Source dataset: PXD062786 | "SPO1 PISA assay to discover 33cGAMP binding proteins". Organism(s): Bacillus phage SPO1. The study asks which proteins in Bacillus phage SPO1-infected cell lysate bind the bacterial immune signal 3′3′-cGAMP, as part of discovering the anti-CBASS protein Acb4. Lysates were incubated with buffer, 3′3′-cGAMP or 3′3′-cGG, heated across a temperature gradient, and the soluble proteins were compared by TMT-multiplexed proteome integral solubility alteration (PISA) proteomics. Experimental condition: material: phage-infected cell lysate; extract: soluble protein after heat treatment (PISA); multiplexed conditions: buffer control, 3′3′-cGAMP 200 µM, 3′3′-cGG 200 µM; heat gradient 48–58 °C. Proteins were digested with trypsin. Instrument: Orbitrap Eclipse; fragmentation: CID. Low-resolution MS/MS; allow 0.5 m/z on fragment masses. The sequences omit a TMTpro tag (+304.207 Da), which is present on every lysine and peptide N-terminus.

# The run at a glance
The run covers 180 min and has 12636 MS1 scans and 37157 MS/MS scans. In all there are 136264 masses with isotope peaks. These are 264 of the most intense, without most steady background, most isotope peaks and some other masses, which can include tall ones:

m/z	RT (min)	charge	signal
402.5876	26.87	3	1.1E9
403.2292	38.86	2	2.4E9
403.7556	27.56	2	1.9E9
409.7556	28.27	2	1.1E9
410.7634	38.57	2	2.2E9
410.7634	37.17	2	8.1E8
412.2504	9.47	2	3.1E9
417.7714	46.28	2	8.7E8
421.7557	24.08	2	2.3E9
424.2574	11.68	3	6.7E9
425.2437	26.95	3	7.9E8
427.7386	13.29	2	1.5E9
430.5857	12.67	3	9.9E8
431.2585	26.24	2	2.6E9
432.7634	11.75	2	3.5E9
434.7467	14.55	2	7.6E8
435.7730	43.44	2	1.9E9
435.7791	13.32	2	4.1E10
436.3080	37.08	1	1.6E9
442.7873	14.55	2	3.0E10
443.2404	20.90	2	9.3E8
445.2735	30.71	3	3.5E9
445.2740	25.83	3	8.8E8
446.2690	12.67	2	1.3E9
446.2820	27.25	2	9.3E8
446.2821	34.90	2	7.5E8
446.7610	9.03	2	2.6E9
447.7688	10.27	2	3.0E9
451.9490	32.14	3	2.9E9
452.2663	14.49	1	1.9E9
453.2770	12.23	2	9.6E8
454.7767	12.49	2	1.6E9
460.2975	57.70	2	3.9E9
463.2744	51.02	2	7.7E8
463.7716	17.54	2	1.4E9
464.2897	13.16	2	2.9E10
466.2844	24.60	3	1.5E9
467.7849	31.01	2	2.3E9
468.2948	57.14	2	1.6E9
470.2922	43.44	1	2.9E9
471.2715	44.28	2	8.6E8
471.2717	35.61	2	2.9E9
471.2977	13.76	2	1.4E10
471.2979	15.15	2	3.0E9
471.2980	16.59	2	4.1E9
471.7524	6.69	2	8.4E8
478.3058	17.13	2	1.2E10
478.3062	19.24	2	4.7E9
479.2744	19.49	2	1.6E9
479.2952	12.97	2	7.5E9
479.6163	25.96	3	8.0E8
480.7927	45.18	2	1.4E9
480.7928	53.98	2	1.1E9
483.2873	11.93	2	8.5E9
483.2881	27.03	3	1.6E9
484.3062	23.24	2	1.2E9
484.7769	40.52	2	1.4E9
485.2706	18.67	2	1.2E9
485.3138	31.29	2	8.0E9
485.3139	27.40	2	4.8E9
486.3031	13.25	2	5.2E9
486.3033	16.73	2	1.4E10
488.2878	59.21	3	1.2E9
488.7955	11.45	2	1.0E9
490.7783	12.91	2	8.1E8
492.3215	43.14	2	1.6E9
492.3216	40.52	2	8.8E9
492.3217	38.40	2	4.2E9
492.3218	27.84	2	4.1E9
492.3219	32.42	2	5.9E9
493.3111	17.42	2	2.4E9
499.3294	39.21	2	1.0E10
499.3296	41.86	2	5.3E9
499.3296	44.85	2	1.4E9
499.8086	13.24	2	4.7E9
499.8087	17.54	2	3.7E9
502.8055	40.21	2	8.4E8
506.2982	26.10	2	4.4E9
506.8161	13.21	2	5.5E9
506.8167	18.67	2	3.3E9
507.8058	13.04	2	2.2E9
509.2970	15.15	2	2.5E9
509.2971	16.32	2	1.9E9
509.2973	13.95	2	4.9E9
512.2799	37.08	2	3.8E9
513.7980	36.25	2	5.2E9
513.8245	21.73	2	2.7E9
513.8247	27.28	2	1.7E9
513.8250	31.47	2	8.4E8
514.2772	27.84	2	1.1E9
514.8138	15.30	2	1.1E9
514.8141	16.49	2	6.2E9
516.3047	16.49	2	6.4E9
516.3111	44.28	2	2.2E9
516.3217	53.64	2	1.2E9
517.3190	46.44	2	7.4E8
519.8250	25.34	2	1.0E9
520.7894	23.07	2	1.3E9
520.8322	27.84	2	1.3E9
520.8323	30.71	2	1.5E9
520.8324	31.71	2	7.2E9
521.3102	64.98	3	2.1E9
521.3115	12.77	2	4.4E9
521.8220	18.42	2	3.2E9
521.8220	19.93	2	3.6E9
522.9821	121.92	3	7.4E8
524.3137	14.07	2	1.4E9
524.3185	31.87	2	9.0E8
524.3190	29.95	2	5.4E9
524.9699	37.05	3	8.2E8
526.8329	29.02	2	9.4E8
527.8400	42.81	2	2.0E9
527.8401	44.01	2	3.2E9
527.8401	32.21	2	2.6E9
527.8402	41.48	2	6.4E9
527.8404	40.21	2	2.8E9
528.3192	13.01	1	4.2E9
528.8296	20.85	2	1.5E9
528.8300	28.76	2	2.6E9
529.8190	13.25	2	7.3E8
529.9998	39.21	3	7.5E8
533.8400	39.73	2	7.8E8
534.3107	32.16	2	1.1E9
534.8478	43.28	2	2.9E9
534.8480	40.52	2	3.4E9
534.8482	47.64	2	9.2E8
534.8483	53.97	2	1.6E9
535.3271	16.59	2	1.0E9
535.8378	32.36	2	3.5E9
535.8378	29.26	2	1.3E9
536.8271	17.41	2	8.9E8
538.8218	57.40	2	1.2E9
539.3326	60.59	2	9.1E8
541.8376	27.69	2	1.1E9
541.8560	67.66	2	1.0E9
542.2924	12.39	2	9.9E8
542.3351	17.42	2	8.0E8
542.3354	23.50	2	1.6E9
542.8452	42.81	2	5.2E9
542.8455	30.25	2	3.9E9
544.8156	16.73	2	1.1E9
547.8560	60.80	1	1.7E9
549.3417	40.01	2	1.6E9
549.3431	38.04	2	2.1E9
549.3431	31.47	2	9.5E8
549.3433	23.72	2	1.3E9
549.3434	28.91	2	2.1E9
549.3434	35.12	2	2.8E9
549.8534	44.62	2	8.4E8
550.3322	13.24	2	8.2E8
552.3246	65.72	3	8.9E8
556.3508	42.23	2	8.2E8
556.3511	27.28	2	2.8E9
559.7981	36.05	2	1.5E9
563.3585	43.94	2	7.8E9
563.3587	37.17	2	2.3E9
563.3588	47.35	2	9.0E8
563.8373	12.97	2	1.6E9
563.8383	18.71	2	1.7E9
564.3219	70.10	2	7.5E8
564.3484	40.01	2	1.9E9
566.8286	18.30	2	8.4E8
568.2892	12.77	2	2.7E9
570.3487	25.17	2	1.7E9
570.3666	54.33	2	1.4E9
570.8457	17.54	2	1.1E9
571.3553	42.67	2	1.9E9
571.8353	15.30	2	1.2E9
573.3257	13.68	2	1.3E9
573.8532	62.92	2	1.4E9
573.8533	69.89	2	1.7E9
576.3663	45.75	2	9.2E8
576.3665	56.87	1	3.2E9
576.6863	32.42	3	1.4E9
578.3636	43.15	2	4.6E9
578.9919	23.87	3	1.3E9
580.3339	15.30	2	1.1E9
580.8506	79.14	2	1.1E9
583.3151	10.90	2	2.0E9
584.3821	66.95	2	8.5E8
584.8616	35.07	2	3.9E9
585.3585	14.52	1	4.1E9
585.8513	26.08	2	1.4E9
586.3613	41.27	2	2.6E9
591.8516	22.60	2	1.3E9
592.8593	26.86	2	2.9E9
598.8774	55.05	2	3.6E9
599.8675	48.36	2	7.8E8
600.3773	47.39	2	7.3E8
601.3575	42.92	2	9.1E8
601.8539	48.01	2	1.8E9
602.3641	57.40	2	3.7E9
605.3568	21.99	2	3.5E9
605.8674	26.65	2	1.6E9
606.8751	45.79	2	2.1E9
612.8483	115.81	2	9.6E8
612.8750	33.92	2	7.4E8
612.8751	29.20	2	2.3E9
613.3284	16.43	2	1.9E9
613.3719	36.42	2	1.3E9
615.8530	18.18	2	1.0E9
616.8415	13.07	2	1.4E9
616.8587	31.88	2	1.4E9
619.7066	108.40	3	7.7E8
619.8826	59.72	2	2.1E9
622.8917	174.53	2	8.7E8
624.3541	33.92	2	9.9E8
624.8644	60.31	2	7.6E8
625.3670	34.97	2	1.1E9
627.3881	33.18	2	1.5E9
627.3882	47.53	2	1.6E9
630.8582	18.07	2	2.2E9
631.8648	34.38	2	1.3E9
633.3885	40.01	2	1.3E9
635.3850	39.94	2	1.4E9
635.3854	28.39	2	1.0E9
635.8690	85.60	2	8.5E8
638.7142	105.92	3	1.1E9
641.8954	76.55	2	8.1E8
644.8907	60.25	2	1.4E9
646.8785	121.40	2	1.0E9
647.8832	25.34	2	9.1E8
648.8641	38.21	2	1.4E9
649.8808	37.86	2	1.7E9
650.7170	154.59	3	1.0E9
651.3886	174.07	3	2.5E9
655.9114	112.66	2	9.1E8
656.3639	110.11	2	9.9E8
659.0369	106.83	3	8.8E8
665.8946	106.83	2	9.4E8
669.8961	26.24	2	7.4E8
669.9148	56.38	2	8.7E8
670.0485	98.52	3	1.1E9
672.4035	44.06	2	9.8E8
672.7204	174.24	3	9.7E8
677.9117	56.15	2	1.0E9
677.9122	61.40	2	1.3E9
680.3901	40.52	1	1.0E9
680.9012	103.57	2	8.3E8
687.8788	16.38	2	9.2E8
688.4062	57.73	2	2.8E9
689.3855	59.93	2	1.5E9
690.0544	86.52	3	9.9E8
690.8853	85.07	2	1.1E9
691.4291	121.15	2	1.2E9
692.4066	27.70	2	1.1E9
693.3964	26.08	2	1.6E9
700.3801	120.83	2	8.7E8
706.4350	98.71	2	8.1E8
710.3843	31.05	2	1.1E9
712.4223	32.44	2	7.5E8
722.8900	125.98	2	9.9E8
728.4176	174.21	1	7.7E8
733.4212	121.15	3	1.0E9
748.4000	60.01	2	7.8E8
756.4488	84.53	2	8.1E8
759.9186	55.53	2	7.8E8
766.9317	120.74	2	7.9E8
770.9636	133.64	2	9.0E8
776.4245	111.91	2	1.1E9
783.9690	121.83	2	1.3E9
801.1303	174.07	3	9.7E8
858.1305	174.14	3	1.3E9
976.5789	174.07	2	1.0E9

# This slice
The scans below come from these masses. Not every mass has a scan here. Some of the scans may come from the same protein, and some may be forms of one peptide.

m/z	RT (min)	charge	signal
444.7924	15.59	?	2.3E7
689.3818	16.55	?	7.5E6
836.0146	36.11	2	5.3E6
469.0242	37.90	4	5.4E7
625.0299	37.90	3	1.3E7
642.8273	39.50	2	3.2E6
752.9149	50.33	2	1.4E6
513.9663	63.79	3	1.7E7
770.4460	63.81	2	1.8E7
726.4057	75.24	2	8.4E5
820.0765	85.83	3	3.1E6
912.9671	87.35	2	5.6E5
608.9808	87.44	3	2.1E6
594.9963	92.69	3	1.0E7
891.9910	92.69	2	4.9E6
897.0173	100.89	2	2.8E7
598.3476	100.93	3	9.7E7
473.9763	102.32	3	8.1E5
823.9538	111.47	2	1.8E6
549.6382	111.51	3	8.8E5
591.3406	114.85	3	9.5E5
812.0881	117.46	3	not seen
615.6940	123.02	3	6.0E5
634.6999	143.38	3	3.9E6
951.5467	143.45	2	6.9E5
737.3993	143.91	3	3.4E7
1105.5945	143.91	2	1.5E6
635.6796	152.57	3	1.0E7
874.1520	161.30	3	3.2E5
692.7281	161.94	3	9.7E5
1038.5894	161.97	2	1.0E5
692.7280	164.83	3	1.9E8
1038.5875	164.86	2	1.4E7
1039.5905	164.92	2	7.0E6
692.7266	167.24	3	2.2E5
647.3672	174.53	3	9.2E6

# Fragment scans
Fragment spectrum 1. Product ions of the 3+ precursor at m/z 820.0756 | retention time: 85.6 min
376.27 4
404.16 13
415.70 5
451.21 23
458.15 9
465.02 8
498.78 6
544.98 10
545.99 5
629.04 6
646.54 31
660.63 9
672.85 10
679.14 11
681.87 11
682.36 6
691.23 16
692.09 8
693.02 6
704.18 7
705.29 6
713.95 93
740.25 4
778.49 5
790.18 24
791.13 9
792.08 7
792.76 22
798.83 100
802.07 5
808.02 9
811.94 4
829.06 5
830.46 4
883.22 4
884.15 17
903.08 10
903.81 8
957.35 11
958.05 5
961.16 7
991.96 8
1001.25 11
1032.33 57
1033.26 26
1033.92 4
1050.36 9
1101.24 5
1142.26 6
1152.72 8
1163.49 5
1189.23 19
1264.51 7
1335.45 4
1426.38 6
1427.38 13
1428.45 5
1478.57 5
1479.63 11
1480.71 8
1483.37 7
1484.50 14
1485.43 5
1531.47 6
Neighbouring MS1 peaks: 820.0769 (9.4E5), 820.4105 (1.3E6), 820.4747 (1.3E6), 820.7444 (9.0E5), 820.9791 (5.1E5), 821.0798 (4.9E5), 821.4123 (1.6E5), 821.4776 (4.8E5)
Interpreted peaks: 458.15 y4, 544.98 y5, 829.06 y7, 1426.38 y13, 713.95 y13++, 404.16 b1, 790.18 b5, 903.08 b6, 1032.33 b7, 884.15 b14++, 957.35 b15++, 1001.25 b16++, 1142.26 b19++, 991.96 b16-H2O++, 791.13 b5 13C, 1033.26 b7 13C
Rank 1: VLSGEIEPQTGDVHM(+15.99)SPGER [near certain, 99%]

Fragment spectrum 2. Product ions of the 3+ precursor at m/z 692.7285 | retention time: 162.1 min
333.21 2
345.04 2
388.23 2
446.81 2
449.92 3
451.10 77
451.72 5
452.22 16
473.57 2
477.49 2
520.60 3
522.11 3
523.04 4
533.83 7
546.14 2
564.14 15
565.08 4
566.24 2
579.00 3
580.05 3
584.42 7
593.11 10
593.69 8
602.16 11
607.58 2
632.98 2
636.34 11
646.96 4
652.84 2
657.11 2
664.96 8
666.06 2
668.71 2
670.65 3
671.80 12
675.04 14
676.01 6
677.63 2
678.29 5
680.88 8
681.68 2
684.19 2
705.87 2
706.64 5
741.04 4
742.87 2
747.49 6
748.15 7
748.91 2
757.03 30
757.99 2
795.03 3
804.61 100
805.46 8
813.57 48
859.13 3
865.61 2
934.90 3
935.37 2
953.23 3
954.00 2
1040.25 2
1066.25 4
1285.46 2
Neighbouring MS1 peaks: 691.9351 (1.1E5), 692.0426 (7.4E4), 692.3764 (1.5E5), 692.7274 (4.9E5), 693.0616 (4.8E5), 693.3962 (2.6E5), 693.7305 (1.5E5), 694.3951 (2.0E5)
Interpreted peaks: 451.10 y1, 564.14 y2, 741.04 b4, 953.23 b6, 533.83 b7++, 757.03 b11++, 813.57 b12++, 804.61 b12-H2O++, 565.08 y2 13C
Rank 1: FSDSVLLTDETIK [near certain, 99%]

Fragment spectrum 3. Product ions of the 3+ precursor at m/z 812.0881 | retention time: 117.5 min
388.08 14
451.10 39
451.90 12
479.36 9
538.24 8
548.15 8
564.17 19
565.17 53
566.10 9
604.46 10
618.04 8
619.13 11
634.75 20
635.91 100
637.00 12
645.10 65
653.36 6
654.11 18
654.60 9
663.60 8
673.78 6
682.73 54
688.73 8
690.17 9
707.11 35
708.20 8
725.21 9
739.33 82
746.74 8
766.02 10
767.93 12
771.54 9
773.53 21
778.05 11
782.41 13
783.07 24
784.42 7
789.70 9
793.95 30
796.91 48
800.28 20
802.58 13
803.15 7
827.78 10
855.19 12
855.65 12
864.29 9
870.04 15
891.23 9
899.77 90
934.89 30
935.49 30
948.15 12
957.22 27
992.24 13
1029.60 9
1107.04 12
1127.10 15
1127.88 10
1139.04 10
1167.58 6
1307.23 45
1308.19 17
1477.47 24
Interpreted peaks: 451.10 y1, 565.17 y2, 635.91 y3, 707.11 y4, 870.04 y5, 957.22 y6, 564.17 y8++, 778.05 b4, 1107.04 b7, 604.46 b8++, 1307.23 b9, 654.11 b9++, 682.73 b10++, 1477.47 b11, 739.33 b11++, 783.07 b12++, 864.29 b13++, 899.77 b14++, 935.49 b15++, 992.24 b16++, 618.04 y3-H2O, 619.13 y3-NH3, 690.17 y4-NH3, 645.10 b9-H2O++, 673.78 b10-H2O++, 855.19 b13-H2O++, 451.90 y1 13C, 566.10 y2 13C, 637.00 y3 13C, 708.20 y4 13C, 1308.19 b9 13C
Rank 1: GDDWSNQTVGISYAANK [near certain, 99%]

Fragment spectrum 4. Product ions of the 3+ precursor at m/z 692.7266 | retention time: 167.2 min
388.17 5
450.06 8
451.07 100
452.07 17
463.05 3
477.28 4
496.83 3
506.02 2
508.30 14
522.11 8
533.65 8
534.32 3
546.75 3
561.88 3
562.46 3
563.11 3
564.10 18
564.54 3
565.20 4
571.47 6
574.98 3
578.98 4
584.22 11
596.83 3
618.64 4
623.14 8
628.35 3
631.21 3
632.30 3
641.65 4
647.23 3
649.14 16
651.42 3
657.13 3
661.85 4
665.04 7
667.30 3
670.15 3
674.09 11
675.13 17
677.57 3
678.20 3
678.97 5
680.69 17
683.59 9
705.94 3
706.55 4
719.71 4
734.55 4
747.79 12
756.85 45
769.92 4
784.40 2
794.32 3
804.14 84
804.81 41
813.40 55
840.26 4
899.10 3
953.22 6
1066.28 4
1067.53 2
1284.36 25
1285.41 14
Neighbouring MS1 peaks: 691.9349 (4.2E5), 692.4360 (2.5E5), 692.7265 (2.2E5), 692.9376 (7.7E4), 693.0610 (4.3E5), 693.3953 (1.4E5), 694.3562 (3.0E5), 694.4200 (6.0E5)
Same precursor as scan 2, but 5 min later. The peaks in common include scan 2's b6, b7++, b11++, b12++, y1 and y2.
Interpreted peaks: 451.07 y1, 564.10 y2, 794.32 y4, 618.64 y8++, 840.26 b5, 953.22 b6, 1066.28 b7, 533.65 b7++, 584.22 b8++, 641.65 b9++, 756.85 b11++, 813.40 b12++, 647.23 y3-H2O, 747.79 b11-H2O++
Rank 1: FSDSVLLTDETIK [near certain, 99%]

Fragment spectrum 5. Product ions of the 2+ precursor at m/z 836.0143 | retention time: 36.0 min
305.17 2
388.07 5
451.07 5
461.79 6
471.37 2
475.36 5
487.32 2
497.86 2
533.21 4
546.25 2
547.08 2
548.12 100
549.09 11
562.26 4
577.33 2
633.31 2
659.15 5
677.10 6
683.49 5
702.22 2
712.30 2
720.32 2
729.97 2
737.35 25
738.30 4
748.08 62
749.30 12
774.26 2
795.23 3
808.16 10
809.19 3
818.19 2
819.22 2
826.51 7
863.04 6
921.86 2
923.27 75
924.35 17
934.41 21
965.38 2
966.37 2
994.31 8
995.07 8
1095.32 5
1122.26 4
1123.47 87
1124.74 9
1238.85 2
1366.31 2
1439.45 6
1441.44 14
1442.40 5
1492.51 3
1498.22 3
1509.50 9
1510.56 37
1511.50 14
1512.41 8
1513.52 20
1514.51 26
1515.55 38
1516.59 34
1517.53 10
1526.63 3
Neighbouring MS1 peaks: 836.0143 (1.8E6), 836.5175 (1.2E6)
Interpreted peaks: 451.07 y1, 548.12 y2, 677.10 y3, 748.08 y4, 863.04 y5, 934.41 y6, 737.35 b1, 808.16 b2, 923.27 b3, 994.31 b4, 1123.47 b5, 659.15 y3-H2O, 1095.32 a5, 549.09 y2 13C, 738.30 b1 13C, 809.19 b2 13C, 924.35 b3 13C
Rank 1: KADAEPK [near certain, 99%]

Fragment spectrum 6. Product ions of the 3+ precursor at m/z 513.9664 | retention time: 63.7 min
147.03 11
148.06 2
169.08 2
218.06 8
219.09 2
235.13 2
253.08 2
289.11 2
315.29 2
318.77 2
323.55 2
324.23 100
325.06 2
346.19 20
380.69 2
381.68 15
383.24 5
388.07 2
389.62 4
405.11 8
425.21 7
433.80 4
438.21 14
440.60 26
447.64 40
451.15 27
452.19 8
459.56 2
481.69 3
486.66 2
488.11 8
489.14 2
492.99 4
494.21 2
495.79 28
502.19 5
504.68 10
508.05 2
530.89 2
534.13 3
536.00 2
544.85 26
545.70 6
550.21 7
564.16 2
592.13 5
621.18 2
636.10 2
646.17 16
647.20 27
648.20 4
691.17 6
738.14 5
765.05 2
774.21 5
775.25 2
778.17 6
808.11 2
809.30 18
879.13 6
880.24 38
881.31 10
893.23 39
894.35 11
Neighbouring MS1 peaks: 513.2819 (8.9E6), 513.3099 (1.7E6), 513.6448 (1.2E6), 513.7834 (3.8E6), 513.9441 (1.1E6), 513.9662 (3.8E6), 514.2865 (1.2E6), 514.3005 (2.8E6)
Interpreted peaks: 451.15 y1, 550.21 y2, 647.20 y3, 324.23 y3++, 381.68 y4++, 425.21 y5++, 592.13 b3, 691.17 b4, 346.19 b4++, 778.17 b5, 389.62 b5++, 893.23 b6, 447.64 b6++, 495.79 b7++, 438.21 b6-H2O++, 452.19 y1 13C, 648.20 y3 13C, 894.35 b6 13C
Rank 1: TGEVSDPVK [near certain, 99%]

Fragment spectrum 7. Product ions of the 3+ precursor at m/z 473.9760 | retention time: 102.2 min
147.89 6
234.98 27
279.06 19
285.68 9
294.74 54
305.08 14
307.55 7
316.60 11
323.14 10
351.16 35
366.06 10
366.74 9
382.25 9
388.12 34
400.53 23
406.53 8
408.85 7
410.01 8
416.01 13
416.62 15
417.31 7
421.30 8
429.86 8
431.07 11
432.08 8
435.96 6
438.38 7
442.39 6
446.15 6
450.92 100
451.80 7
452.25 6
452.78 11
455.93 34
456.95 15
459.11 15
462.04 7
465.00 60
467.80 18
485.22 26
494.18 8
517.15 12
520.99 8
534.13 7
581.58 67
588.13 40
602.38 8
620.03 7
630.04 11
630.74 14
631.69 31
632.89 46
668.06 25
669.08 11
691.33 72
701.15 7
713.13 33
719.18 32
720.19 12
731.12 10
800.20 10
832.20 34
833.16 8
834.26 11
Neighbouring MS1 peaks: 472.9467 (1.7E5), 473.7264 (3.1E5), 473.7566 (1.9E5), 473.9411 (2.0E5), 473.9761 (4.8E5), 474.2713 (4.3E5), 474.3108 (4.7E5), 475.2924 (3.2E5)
Interpreted peaks: 588.13 y2, 294.74 y2++, 800.20 y4, 400.53 y4++, 620.03 b3, 719.18 b4, 832.20 b5, 416.62 b5++, 485.22 b6++, 351.16 b4-H2O++ or y3++, 450.92 y1 or y5++, 467.80 precursor-H2O+++, 720.19 b4 13C, 833.16 b5 13C
Rank 1: ITTVLHK [very likely, 85%]

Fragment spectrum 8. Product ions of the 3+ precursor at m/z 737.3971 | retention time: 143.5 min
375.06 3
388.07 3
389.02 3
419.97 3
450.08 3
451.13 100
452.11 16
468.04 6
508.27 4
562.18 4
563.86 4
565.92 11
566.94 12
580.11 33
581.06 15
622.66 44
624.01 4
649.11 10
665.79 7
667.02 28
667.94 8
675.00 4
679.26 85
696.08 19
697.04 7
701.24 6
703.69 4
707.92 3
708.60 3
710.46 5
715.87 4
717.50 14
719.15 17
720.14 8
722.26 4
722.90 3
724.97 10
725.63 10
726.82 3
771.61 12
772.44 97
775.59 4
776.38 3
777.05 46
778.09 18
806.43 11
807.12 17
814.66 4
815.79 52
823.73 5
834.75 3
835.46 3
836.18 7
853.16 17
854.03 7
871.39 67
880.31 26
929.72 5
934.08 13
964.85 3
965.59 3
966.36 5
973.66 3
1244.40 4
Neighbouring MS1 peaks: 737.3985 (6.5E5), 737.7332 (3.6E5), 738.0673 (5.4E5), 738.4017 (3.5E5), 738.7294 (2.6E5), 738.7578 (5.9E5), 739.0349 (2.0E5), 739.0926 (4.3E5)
Interpreted peaks: 451.13 y1, 580.11 y2, 667.02 y3, 853.16 y5, 966.36 y6, 717.50 y10++, 419.97 b1, 566.94 b2, 777.05 b4, 565.92 b7++, 1244.40 b8, 622.66 b8++, 679.26 b9++, 772.44 b11++, 815.79 b12++, 880.31 b13++, 649.11 y3-H2O, 836.18 y5-NH3, 871.39 b13-H2O++, 807.12 b12-H2O++ or b12-NH3++, 452.11 y1 13C, 581.06 y2 13C, 667.94 y3 13C, 778.09 b4 13C, 854.03 y5 13C
Rank 1: DM(+15.99)PIPQELIDASEK [near certain, 99%]

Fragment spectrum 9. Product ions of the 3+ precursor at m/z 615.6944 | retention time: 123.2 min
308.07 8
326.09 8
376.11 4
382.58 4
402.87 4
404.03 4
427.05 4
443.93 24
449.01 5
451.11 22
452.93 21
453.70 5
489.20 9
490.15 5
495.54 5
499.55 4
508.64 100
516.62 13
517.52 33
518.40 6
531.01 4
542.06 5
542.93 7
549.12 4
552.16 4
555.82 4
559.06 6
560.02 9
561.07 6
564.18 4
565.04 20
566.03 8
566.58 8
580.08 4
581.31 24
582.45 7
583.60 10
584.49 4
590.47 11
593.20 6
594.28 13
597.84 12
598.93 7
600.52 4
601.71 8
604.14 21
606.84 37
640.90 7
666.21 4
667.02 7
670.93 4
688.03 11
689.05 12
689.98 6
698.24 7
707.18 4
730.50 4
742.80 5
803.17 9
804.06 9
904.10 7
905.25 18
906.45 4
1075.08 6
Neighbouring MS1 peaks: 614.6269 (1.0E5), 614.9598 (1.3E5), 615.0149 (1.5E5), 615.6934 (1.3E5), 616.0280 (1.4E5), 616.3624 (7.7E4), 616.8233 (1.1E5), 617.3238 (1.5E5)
Interpreted peaks: 451.11 y1, 565.04 y2, 666.21 y3, 376.11 b1, 489.20 b2, 730.50 b4, 516.62 b7++, 590.47 b8++, 640.90 b9++, 581.31 b8-H2O++, 566.03 y2 13C
Rank 1: AIQISNTFTNK [very likely, 90%]

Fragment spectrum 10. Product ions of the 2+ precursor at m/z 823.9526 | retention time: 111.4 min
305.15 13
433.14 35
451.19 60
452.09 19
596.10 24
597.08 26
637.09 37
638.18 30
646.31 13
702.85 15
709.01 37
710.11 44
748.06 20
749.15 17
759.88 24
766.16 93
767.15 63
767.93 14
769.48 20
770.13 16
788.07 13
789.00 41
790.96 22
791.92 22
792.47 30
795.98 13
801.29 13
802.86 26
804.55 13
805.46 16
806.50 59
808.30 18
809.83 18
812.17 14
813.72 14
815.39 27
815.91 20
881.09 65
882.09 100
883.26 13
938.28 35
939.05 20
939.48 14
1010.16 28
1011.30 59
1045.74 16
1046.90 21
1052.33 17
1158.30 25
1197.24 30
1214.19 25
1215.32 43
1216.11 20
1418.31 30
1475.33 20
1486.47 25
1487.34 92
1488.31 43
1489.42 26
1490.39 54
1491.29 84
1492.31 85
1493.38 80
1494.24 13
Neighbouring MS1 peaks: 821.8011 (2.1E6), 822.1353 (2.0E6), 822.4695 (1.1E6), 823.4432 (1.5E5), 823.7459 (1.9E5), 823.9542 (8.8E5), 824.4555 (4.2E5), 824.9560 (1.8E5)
Interpreted peaks: 451.19 y1, 637.09 y2, 881.09 y4, 938.28 y5, 1214.19 y7, 433.14 b1, 596.10 b2, 709.01 b3, 1010.16 b6, 1197.24 y7-NH3, 748.06 b4-H2O or y3-H2O, 766.16 y3 or b4, 452.09 y1 13C
Rank 1: QYLGDEWK [near certain, 99%]

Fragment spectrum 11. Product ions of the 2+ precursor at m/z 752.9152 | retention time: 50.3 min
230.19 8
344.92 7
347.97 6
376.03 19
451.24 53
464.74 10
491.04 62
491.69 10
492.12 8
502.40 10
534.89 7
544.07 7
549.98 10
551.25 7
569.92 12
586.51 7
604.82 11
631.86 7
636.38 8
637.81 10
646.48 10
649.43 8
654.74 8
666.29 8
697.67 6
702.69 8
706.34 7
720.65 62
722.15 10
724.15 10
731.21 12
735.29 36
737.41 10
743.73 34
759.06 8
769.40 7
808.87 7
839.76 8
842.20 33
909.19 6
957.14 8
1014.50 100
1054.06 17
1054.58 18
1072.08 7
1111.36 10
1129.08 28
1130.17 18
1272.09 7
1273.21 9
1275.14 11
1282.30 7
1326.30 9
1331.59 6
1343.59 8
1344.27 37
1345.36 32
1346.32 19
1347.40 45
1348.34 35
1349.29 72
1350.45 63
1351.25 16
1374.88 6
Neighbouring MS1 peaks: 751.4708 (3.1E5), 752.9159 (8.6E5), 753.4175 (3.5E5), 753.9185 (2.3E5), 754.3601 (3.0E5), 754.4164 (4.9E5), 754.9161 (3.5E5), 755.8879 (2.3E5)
Interpreted peaks: 451.24 y1, 666.29 y3, 1014.50 y7, 376.03 b1, 491.04 b2, 1054.58 b8, 1111.36 y8-H2O, 347.97 a1, 743.73 precursor-H2O++
Rank 1: ADGGFSSQK [very likely, 90%]

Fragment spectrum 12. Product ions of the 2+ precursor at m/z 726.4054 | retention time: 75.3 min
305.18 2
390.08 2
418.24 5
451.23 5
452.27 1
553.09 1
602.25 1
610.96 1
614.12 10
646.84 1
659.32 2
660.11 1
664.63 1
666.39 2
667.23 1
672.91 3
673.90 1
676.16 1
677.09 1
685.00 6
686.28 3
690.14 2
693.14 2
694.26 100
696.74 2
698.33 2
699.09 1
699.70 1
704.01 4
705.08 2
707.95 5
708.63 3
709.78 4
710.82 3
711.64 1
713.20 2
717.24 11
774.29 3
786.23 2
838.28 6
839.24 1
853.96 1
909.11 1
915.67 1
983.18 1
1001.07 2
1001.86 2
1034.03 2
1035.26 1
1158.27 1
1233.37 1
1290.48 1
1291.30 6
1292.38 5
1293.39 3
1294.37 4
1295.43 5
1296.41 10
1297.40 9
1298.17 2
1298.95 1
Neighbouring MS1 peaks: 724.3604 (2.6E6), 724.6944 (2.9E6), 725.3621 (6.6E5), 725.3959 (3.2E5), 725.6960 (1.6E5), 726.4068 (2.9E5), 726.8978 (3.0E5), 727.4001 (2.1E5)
Interpreted peaks: 451.23 y1, 614.12 y2, 838.28 b5, 717.24 precursor-H2O++, 452.27 y1 13C, 839.24 b5 13C
Rank 1: TM(+15.99)LGDYK [very likely, 90%]

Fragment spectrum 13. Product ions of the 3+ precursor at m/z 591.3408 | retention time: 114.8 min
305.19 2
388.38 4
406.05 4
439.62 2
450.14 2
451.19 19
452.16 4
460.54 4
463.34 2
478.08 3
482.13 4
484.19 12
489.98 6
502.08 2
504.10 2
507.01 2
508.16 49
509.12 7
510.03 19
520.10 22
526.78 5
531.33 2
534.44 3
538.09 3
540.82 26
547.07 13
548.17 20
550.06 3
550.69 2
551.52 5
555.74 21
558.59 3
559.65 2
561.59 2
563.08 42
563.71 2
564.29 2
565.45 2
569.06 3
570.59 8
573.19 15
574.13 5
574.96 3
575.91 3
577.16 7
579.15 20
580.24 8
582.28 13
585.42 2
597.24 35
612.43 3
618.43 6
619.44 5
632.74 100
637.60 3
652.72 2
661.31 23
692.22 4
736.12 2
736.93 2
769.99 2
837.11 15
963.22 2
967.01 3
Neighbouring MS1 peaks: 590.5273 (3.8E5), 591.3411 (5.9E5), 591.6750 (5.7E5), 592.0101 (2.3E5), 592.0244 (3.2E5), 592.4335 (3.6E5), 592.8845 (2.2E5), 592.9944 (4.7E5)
Interpreted peaks: 451.19 y1, 508.16 y2, 579.15 y3, 692.22 y4, 484.19 b6++, 540.82 b7++, 597.24 b8++, 632.74 b9++, 406.05 a1, 452.16 y1 13C, 509.12 y2 13C, 580.24 y3 13C
Rank 1: ESVEAM(+15.99)IIAGK [near certain, 99%]

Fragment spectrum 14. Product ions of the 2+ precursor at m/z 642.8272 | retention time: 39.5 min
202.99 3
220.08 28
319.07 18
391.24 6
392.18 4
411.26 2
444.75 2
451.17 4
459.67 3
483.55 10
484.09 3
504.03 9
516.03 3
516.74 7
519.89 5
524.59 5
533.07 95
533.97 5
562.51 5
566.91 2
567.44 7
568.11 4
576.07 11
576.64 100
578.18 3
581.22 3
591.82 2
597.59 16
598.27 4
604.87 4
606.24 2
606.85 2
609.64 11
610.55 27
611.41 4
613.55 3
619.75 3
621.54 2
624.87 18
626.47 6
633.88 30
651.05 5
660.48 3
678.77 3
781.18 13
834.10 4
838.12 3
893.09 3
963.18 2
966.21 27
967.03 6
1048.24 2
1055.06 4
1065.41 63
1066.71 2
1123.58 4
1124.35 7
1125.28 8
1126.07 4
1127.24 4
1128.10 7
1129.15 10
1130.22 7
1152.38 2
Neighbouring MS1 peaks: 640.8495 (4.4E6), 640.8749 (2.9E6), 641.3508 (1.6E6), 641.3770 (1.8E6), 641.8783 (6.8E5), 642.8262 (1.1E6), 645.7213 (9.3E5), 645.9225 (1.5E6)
Interpreted peaks: 220.08 y2, 319.07 y3, 504.03 y5, 651.05 y6, 893.09 y8, 781.18 b4, 838.12 b5, 966.21 b6, 1065.41 b7, 1152.38 b8, 606.24 a3, 633.88 precursor-H2O++, 967.03 b6 13C
Rank 1: SQNFGQVSN [near certain, 99%]

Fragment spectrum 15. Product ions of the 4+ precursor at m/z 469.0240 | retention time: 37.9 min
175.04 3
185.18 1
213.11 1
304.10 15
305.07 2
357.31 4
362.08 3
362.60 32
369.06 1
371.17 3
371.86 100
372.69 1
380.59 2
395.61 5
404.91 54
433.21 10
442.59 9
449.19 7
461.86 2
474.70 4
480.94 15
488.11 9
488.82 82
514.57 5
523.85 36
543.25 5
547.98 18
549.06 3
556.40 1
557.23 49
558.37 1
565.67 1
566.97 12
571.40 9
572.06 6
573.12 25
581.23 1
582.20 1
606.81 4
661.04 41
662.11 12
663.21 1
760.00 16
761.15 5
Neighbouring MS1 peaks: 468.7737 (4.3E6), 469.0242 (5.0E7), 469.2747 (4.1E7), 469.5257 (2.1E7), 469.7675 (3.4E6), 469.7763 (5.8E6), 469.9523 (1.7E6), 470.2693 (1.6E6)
Interpreted peaks: 175.04 y1, 304.10 y2, 433.21 y3, 547.98 y4, 661.04 y5, 760.00 y6, 380.59 y6++, 449.19 y7++, 488.82 b4++, 557.23 b5++, 371.86 b5+++, 606.81 b6++, 442.59 b7+++, 480.94 b8+++, 523.85 b9+++, 566.97 b10+++, 404.91 b6+++ or b2++, 549.06 y4 13C, 662.11 y5 13C, 761.15 y6 13C
Rank 1: KAPAHVIDEER [near certain, 99%]

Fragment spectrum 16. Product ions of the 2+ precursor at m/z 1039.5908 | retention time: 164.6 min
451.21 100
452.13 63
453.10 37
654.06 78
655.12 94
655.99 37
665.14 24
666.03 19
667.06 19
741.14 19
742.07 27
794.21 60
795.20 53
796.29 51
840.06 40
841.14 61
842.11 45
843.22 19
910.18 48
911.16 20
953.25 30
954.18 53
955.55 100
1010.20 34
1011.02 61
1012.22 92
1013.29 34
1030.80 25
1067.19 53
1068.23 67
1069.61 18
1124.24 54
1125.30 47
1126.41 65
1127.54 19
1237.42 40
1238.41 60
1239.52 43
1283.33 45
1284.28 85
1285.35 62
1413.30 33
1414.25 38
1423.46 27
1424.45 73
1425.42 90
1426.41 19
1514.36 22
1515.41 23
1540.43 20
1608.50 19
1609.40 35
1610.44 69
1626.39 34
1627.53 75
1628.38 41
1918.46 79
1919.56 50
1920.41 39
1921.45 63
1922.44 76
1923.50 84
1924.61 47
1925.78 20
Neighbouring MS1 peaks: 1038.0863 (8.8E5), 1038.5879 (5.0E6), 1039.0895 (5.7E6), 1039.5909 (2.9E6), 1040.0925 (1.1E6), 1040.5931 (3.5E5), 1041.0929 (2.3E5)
Interpreted peaks: 451.21 y1, 665.14 y3, 794.21 y4, 1010.20 y6, 654.06 b3, 741.14 b4, 953.25 b6
Rank 1: FSDSVLLTDETIK isolated at M+2 [likely, 75%]

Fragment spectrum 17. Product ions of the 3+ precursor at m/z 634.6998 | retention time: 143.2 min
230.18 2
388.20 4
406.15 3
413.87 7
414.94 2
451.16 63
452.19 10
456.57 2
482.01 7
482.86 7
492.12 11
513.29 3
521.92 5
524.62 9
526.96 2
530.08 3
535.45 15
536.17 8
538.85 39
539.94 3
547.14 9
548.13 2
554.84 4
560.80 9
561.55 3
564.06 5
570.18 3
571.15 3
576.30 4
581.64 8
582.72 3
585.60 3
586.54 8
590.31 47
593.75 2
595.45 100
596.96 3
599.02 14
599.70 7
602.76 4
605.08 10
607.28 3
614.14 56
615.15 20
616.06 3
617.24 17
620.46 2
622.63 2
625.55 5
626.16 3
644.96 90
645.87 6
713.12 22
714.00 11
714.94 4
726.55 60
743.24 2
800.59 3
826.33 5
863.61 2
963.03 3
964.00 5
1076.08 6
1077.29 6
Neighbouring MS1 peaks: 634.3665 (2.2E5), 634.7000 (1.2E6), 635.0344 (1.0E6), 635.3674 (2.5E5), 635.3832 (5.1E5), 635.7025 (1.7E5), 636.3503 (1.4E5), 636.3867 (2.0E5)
Interpreted peaks: 451.16 y1, 614.14 y2, 713.12 y3, 826.33 y4, 547.14 b2, 538.85 b7++, 595.45 b8++, 644.96 b9++, 726.55 b10++, 626.16 b3-H2O, 452.19 y1 13C, 548.13 b2 13C, 615.15 y2 13C, 714.00 y3 13C
Rank 1: IEPGDM(+15.99)IIVYK [near certain, 98%]

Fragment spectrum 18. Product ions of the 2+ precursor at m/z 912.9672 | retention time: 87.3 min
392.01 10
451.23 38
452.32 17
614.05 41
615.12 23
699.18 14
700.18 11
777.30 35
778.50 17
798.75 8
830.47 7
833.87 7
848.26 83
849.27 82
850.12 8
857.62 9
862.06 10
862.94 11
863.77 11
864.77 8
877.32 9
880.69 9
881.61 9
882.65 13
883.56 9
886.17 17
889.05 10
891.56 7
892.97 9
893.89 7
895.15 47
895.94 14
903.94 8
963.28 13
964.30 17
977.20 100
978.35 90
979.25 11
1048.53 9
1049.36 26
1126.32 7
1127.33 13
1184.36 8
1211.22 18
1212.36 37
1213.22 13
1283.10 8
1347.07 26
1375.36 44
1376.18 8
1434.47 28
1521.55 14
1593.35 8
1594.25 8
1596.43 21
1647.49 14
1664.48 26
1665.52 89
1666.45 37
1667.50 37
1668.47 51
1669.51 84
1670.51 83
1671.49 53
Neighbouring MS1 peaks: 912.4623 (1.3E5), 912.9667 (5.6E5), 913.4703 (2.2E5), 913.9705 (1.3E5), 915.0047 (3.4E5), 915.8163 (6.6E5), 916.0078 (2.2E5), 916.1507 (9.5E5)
Interpreted peaks: 614.05 y2, 777.30 y3, 848.26 y4, 963.28 y5, 1126.32 y6, 392.01 b1, 699.18 b4, 862.06 b5, 977.20 b6, 1048.53 b7, 1211.22 b8, 830.47 y4-H2O, 451.23 y1 or a2, 903.94 precursor-H2O++
Rank 1: SSGYYDAYYK [near certain, 99%]

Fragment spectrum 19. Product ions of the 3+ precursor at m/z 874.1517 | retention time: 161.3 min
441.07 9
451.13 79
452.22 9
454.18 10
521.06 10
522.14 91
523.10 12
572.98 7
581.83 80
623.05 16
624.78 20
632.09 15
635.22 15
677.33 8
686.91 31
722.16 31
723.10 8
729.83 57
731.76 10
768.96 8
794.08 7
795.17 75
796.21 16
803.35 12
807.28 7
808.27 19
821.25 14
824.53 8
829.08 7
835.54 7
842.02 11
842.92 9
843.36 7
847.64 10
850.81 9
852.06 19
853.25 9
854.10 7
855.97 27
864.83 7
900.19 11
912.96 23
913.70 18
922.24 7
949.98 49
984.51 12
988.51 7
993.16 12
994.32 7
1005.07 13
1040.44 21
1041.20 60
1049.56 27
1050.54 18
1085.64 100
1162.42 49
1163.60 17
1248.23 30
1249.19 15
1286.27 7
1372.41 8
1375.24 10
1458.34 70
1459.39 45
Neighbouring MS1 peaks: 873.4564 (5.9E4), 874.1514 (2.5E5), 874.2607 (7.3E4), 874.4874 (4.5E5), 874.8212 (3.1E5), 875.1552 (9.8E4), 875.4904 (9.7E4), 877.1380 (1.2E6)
Interpreted peaks: 451.13 y1, 522.14 y2, 635.22 y3, 722.16 y4, 821.25 y5, 1162.42 y8, 581.83 y8++, 686.91 y10++, 808.27 y12++, 864.83 y13++, 913.70 y14++, 632.09 b3, 795.17 b4, 624.78 b8++, 729.83 b10++, 900.19 b13++, 949.98 b14++, 993.16 b15++, 1085.64 b17++, 803.35 y5-H2O, 855.97 y13-H2O++, 984.51 b15-H2O++, 452.22 y1 13C, 523.10 y2 13C, 723.10 y4 13C, 796.21 b4 13C, 1163.60 y8 13C
Rank 1: NNVYPIDQPIPDEVSLAK [near certain, 99%]

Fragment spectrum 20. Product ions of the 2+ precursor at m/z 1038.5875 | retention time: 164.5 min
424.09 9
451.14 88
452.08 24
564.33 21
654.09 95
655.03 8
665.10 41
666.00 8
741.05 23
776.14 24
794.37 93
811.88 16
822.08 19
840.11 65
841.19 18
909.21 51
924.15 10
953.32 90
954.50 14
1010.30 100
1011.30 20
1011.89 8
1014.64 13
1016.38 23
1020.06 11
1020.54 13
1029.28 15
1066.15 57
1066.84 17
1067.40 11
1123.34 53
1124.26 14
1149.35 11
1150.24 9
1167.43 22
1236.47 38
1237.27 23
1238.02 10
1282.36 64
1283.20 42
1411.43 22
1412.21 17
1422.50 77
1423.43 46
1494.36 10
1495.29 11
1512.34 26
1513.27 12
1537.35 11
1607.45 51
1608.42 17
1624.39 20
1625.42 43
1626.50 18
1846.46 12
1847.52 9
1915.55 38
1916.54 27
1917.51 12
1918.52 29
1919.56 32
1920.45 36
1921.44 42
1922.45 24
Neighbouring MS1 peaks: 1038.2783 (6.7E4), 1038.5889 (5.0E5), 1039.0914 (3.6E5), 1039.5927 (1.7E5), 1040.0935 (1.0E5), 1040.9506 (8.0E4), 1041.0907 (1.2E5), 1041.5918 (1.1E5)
The same neutral mass as scan 4, in a different charge state, but 3 min earlier. The peaks in common include scan 4's b5, b6, y1 and y4.
Interpreted peaks: 451.14 y1, 665.10 y3, 794.37 y4, 909.21 y5, 1010.30 y6, 1123.34 y7, 1236.47 y8, 1422.50 y10, 654.09 b3, 741.05 b4, 840.11 b5, 953.32 b6, 1167.43 b8, 1282.36 b9, 1411.43 b10, 1512.34 b11, 1625.42 b12, 776.14 y4-H2O, 822.08 b5-H2O, 1149.35 b8-H2O, 424.09 a1, 1029.28 precursor-H2O++, 655.03 b3 13C, 666.00 y3 13C, 841.19 b5 13C, 954.50 b6 13C, 1011.30 y6 13C, 1124.26 y7 13C, 1150.24 b8-H2O 13C, 1283.20 b9 13C, 1423.43 y10 13C, 1513.27 b11 13C, 1626.50 b12 13C
Rank 1: FSDSVLLTDETIK [near certain, 99%]

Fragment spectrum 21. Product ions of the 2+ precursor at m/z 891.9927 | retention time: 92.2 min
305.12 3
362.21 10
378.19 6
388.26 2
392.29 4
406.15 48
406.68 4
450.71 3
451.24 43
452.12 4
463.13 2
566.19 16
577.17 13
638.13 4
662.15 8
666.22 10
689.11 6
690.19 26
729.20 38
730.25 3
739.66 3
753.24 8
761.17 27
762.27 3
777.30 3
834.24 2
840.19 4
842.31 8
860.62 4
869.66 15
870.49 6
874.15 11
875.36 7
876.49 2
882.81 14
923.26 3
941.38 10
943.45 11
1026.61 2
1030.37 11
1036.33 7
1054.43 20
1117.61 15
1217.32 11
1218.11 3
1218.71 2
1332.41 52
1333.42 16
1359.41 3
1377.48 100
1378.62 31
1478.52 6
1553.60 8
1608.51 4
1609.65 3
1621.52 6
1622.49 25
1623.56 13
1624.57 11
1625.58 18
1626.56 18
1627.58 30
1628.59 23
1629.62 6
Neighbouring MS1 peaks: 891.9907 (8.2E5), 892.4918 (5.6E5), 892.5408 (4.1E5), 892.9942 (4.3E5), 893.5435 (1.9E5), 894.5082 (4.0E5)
Interpreted peaks: 451.24 y1, 566.19 y2, 729.20 y3, 842.31 y4, 943.45 y5, 1030.37 y6, 1117.61 y7, 1377.48 y9, 406.15 b1, 666.22 b3, 753.24 b4, 840.19 b5, 941.38 b6, 1054.43 b7, 1217.32 b8, 1332.41 b9, 923.26 b6-H2O, 1036.33 b7-H2O, 378.19 a1, 638.13 a3, 882.81 precursor-H2O++, 452.12 y1 13C, 730.25 y3 13C, 1333.42 b9 13C, 1378.62 y9 13C
Rank 1: TPYSSTIYDK [near certain, 99%]

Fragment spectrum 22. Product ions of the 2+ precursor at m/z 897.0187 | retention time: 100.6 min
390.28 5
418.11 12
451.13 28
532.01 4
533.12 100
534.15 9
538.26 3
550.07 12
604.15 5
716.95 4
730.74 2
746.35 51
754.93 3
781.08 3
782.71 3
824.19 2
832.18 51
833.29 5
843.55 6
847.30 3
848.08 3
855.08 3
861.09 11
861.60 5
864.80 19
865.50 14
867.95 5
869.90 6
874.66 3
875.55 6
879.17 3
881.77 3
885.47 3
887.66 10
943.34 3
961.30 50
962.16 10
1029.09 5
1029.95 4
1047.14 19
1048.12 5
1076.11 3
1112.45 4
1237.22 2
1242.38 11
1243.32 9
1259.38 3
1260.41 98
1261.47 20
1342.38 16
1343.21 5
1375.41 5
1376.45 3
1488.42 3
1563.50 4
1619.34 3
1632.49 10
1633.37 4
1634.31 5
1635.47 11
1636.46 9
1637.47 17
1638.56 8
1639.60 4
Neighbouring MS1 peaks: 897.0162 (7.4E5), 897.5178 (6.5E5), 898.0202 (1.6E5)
Interpreted peaks: 451.13 y1, 550.07 y2, 746.35 y4, 847.30 y5, 961.30 y7, 1260.41 y10, 1375.41 y11, 418.11 b1, 533.12 b2, 716.95 b4, 832.18 b5, 1047.14 b8, 1342.38 b11, 532.01 y2-H2O, 943.34 y7-H2O, 1242.38 y10-H2O, 887.66 precursor-H2O++, 534.15 b2 13C, 833.29 b5 13C, 962.16 y7 13C, 1048.12 b8 13C, 1261.47 y10 13C, 1343.21 b11 13C, 1376.45 y11 13C
Rank 1: LDPSDGGTPVVK [near certain, 99%]

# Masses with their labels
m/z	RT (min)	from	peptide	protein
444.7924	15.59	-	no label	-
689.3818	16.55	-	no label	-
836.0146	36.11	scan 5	KADAEPK	-
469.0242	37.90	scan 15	KAPAHVIDEER	-
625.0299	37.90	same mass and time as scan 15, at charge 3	KAPAHVIDEER	-
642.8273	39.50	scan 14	SQNFGQVSN	-
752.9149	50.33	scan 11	ADGGFSSQK	-
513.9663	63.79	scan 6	TGEVSDPVK	-
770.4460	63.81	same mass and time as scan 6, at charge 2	TGEVSDPVK	-
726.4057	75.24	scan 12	TM(+15.99)LGDYK	-
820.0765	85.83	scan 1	VLSGEIEPQTGDVHM(+15.99)SPGER	-
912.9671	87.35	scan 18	SSGYYDAYYK	-
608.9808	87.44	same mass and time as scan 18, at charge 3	SSGYYDAYYK	-
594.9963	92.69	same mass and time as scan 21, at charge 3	TPYSSTIYDK	-
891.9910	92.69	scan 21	TPYSSTIYDK	-
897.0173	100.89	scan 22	LDPSDGGTPVVK	Gp1.1 (B6V2Y1)
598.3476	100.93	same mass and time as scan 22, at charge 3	LDPSDGGTPVVK	Gp1.1 (B6V2Y1)
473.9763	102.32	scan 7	ITTVLHK	-
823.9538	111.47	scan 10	QYLGDEWK	-
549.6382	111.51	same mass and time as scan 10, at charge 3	QYLGDEWK	-
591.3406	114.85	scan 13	ESVEAM(+15.99)IIAGK	-
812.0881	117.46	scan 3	GDDWSNQTVGISYAANK	-
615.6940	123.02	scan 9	AIQISNTFTNK	-
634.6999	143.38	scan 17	IEPGDM(+15.99)IIVYK	Gp1.1 (B6V2Y1)
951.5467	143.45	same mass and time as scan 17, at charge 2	IEPGDM(+15.99)IIVYK	Gp1.1 (B6V2Y1)
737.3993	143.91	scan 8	DM(+15.99)PIPQELIDASEK	-
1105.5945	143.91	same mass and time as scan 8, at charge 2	DM(+15.99)PIPQELIDASEK	-
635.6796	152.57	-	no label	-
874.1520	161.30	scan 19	NNVYPIDQPIPDEVSLAK	-
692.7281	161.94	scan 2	FSDSVLLTDETIK	-
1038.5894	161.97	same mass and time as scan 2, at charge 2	FSDSVLLTDETIK	-
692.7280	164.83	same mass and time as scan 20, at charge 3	FSDSVLLTDETIK	-
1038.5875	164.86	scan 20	FSDSVLLTDETIK	-
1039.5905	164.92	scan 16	FSDSVLLTDETIK isolated at M+2 (uncertain)	-
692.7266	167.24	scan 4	FSDSVLLTDETIK	-
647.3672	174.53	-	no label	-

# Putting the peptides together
- Scans 17 and 22: 2 peptides of Gp1.1 (1.1, B6V2Y1). These scans cover residues 19-41 of its 101 residues.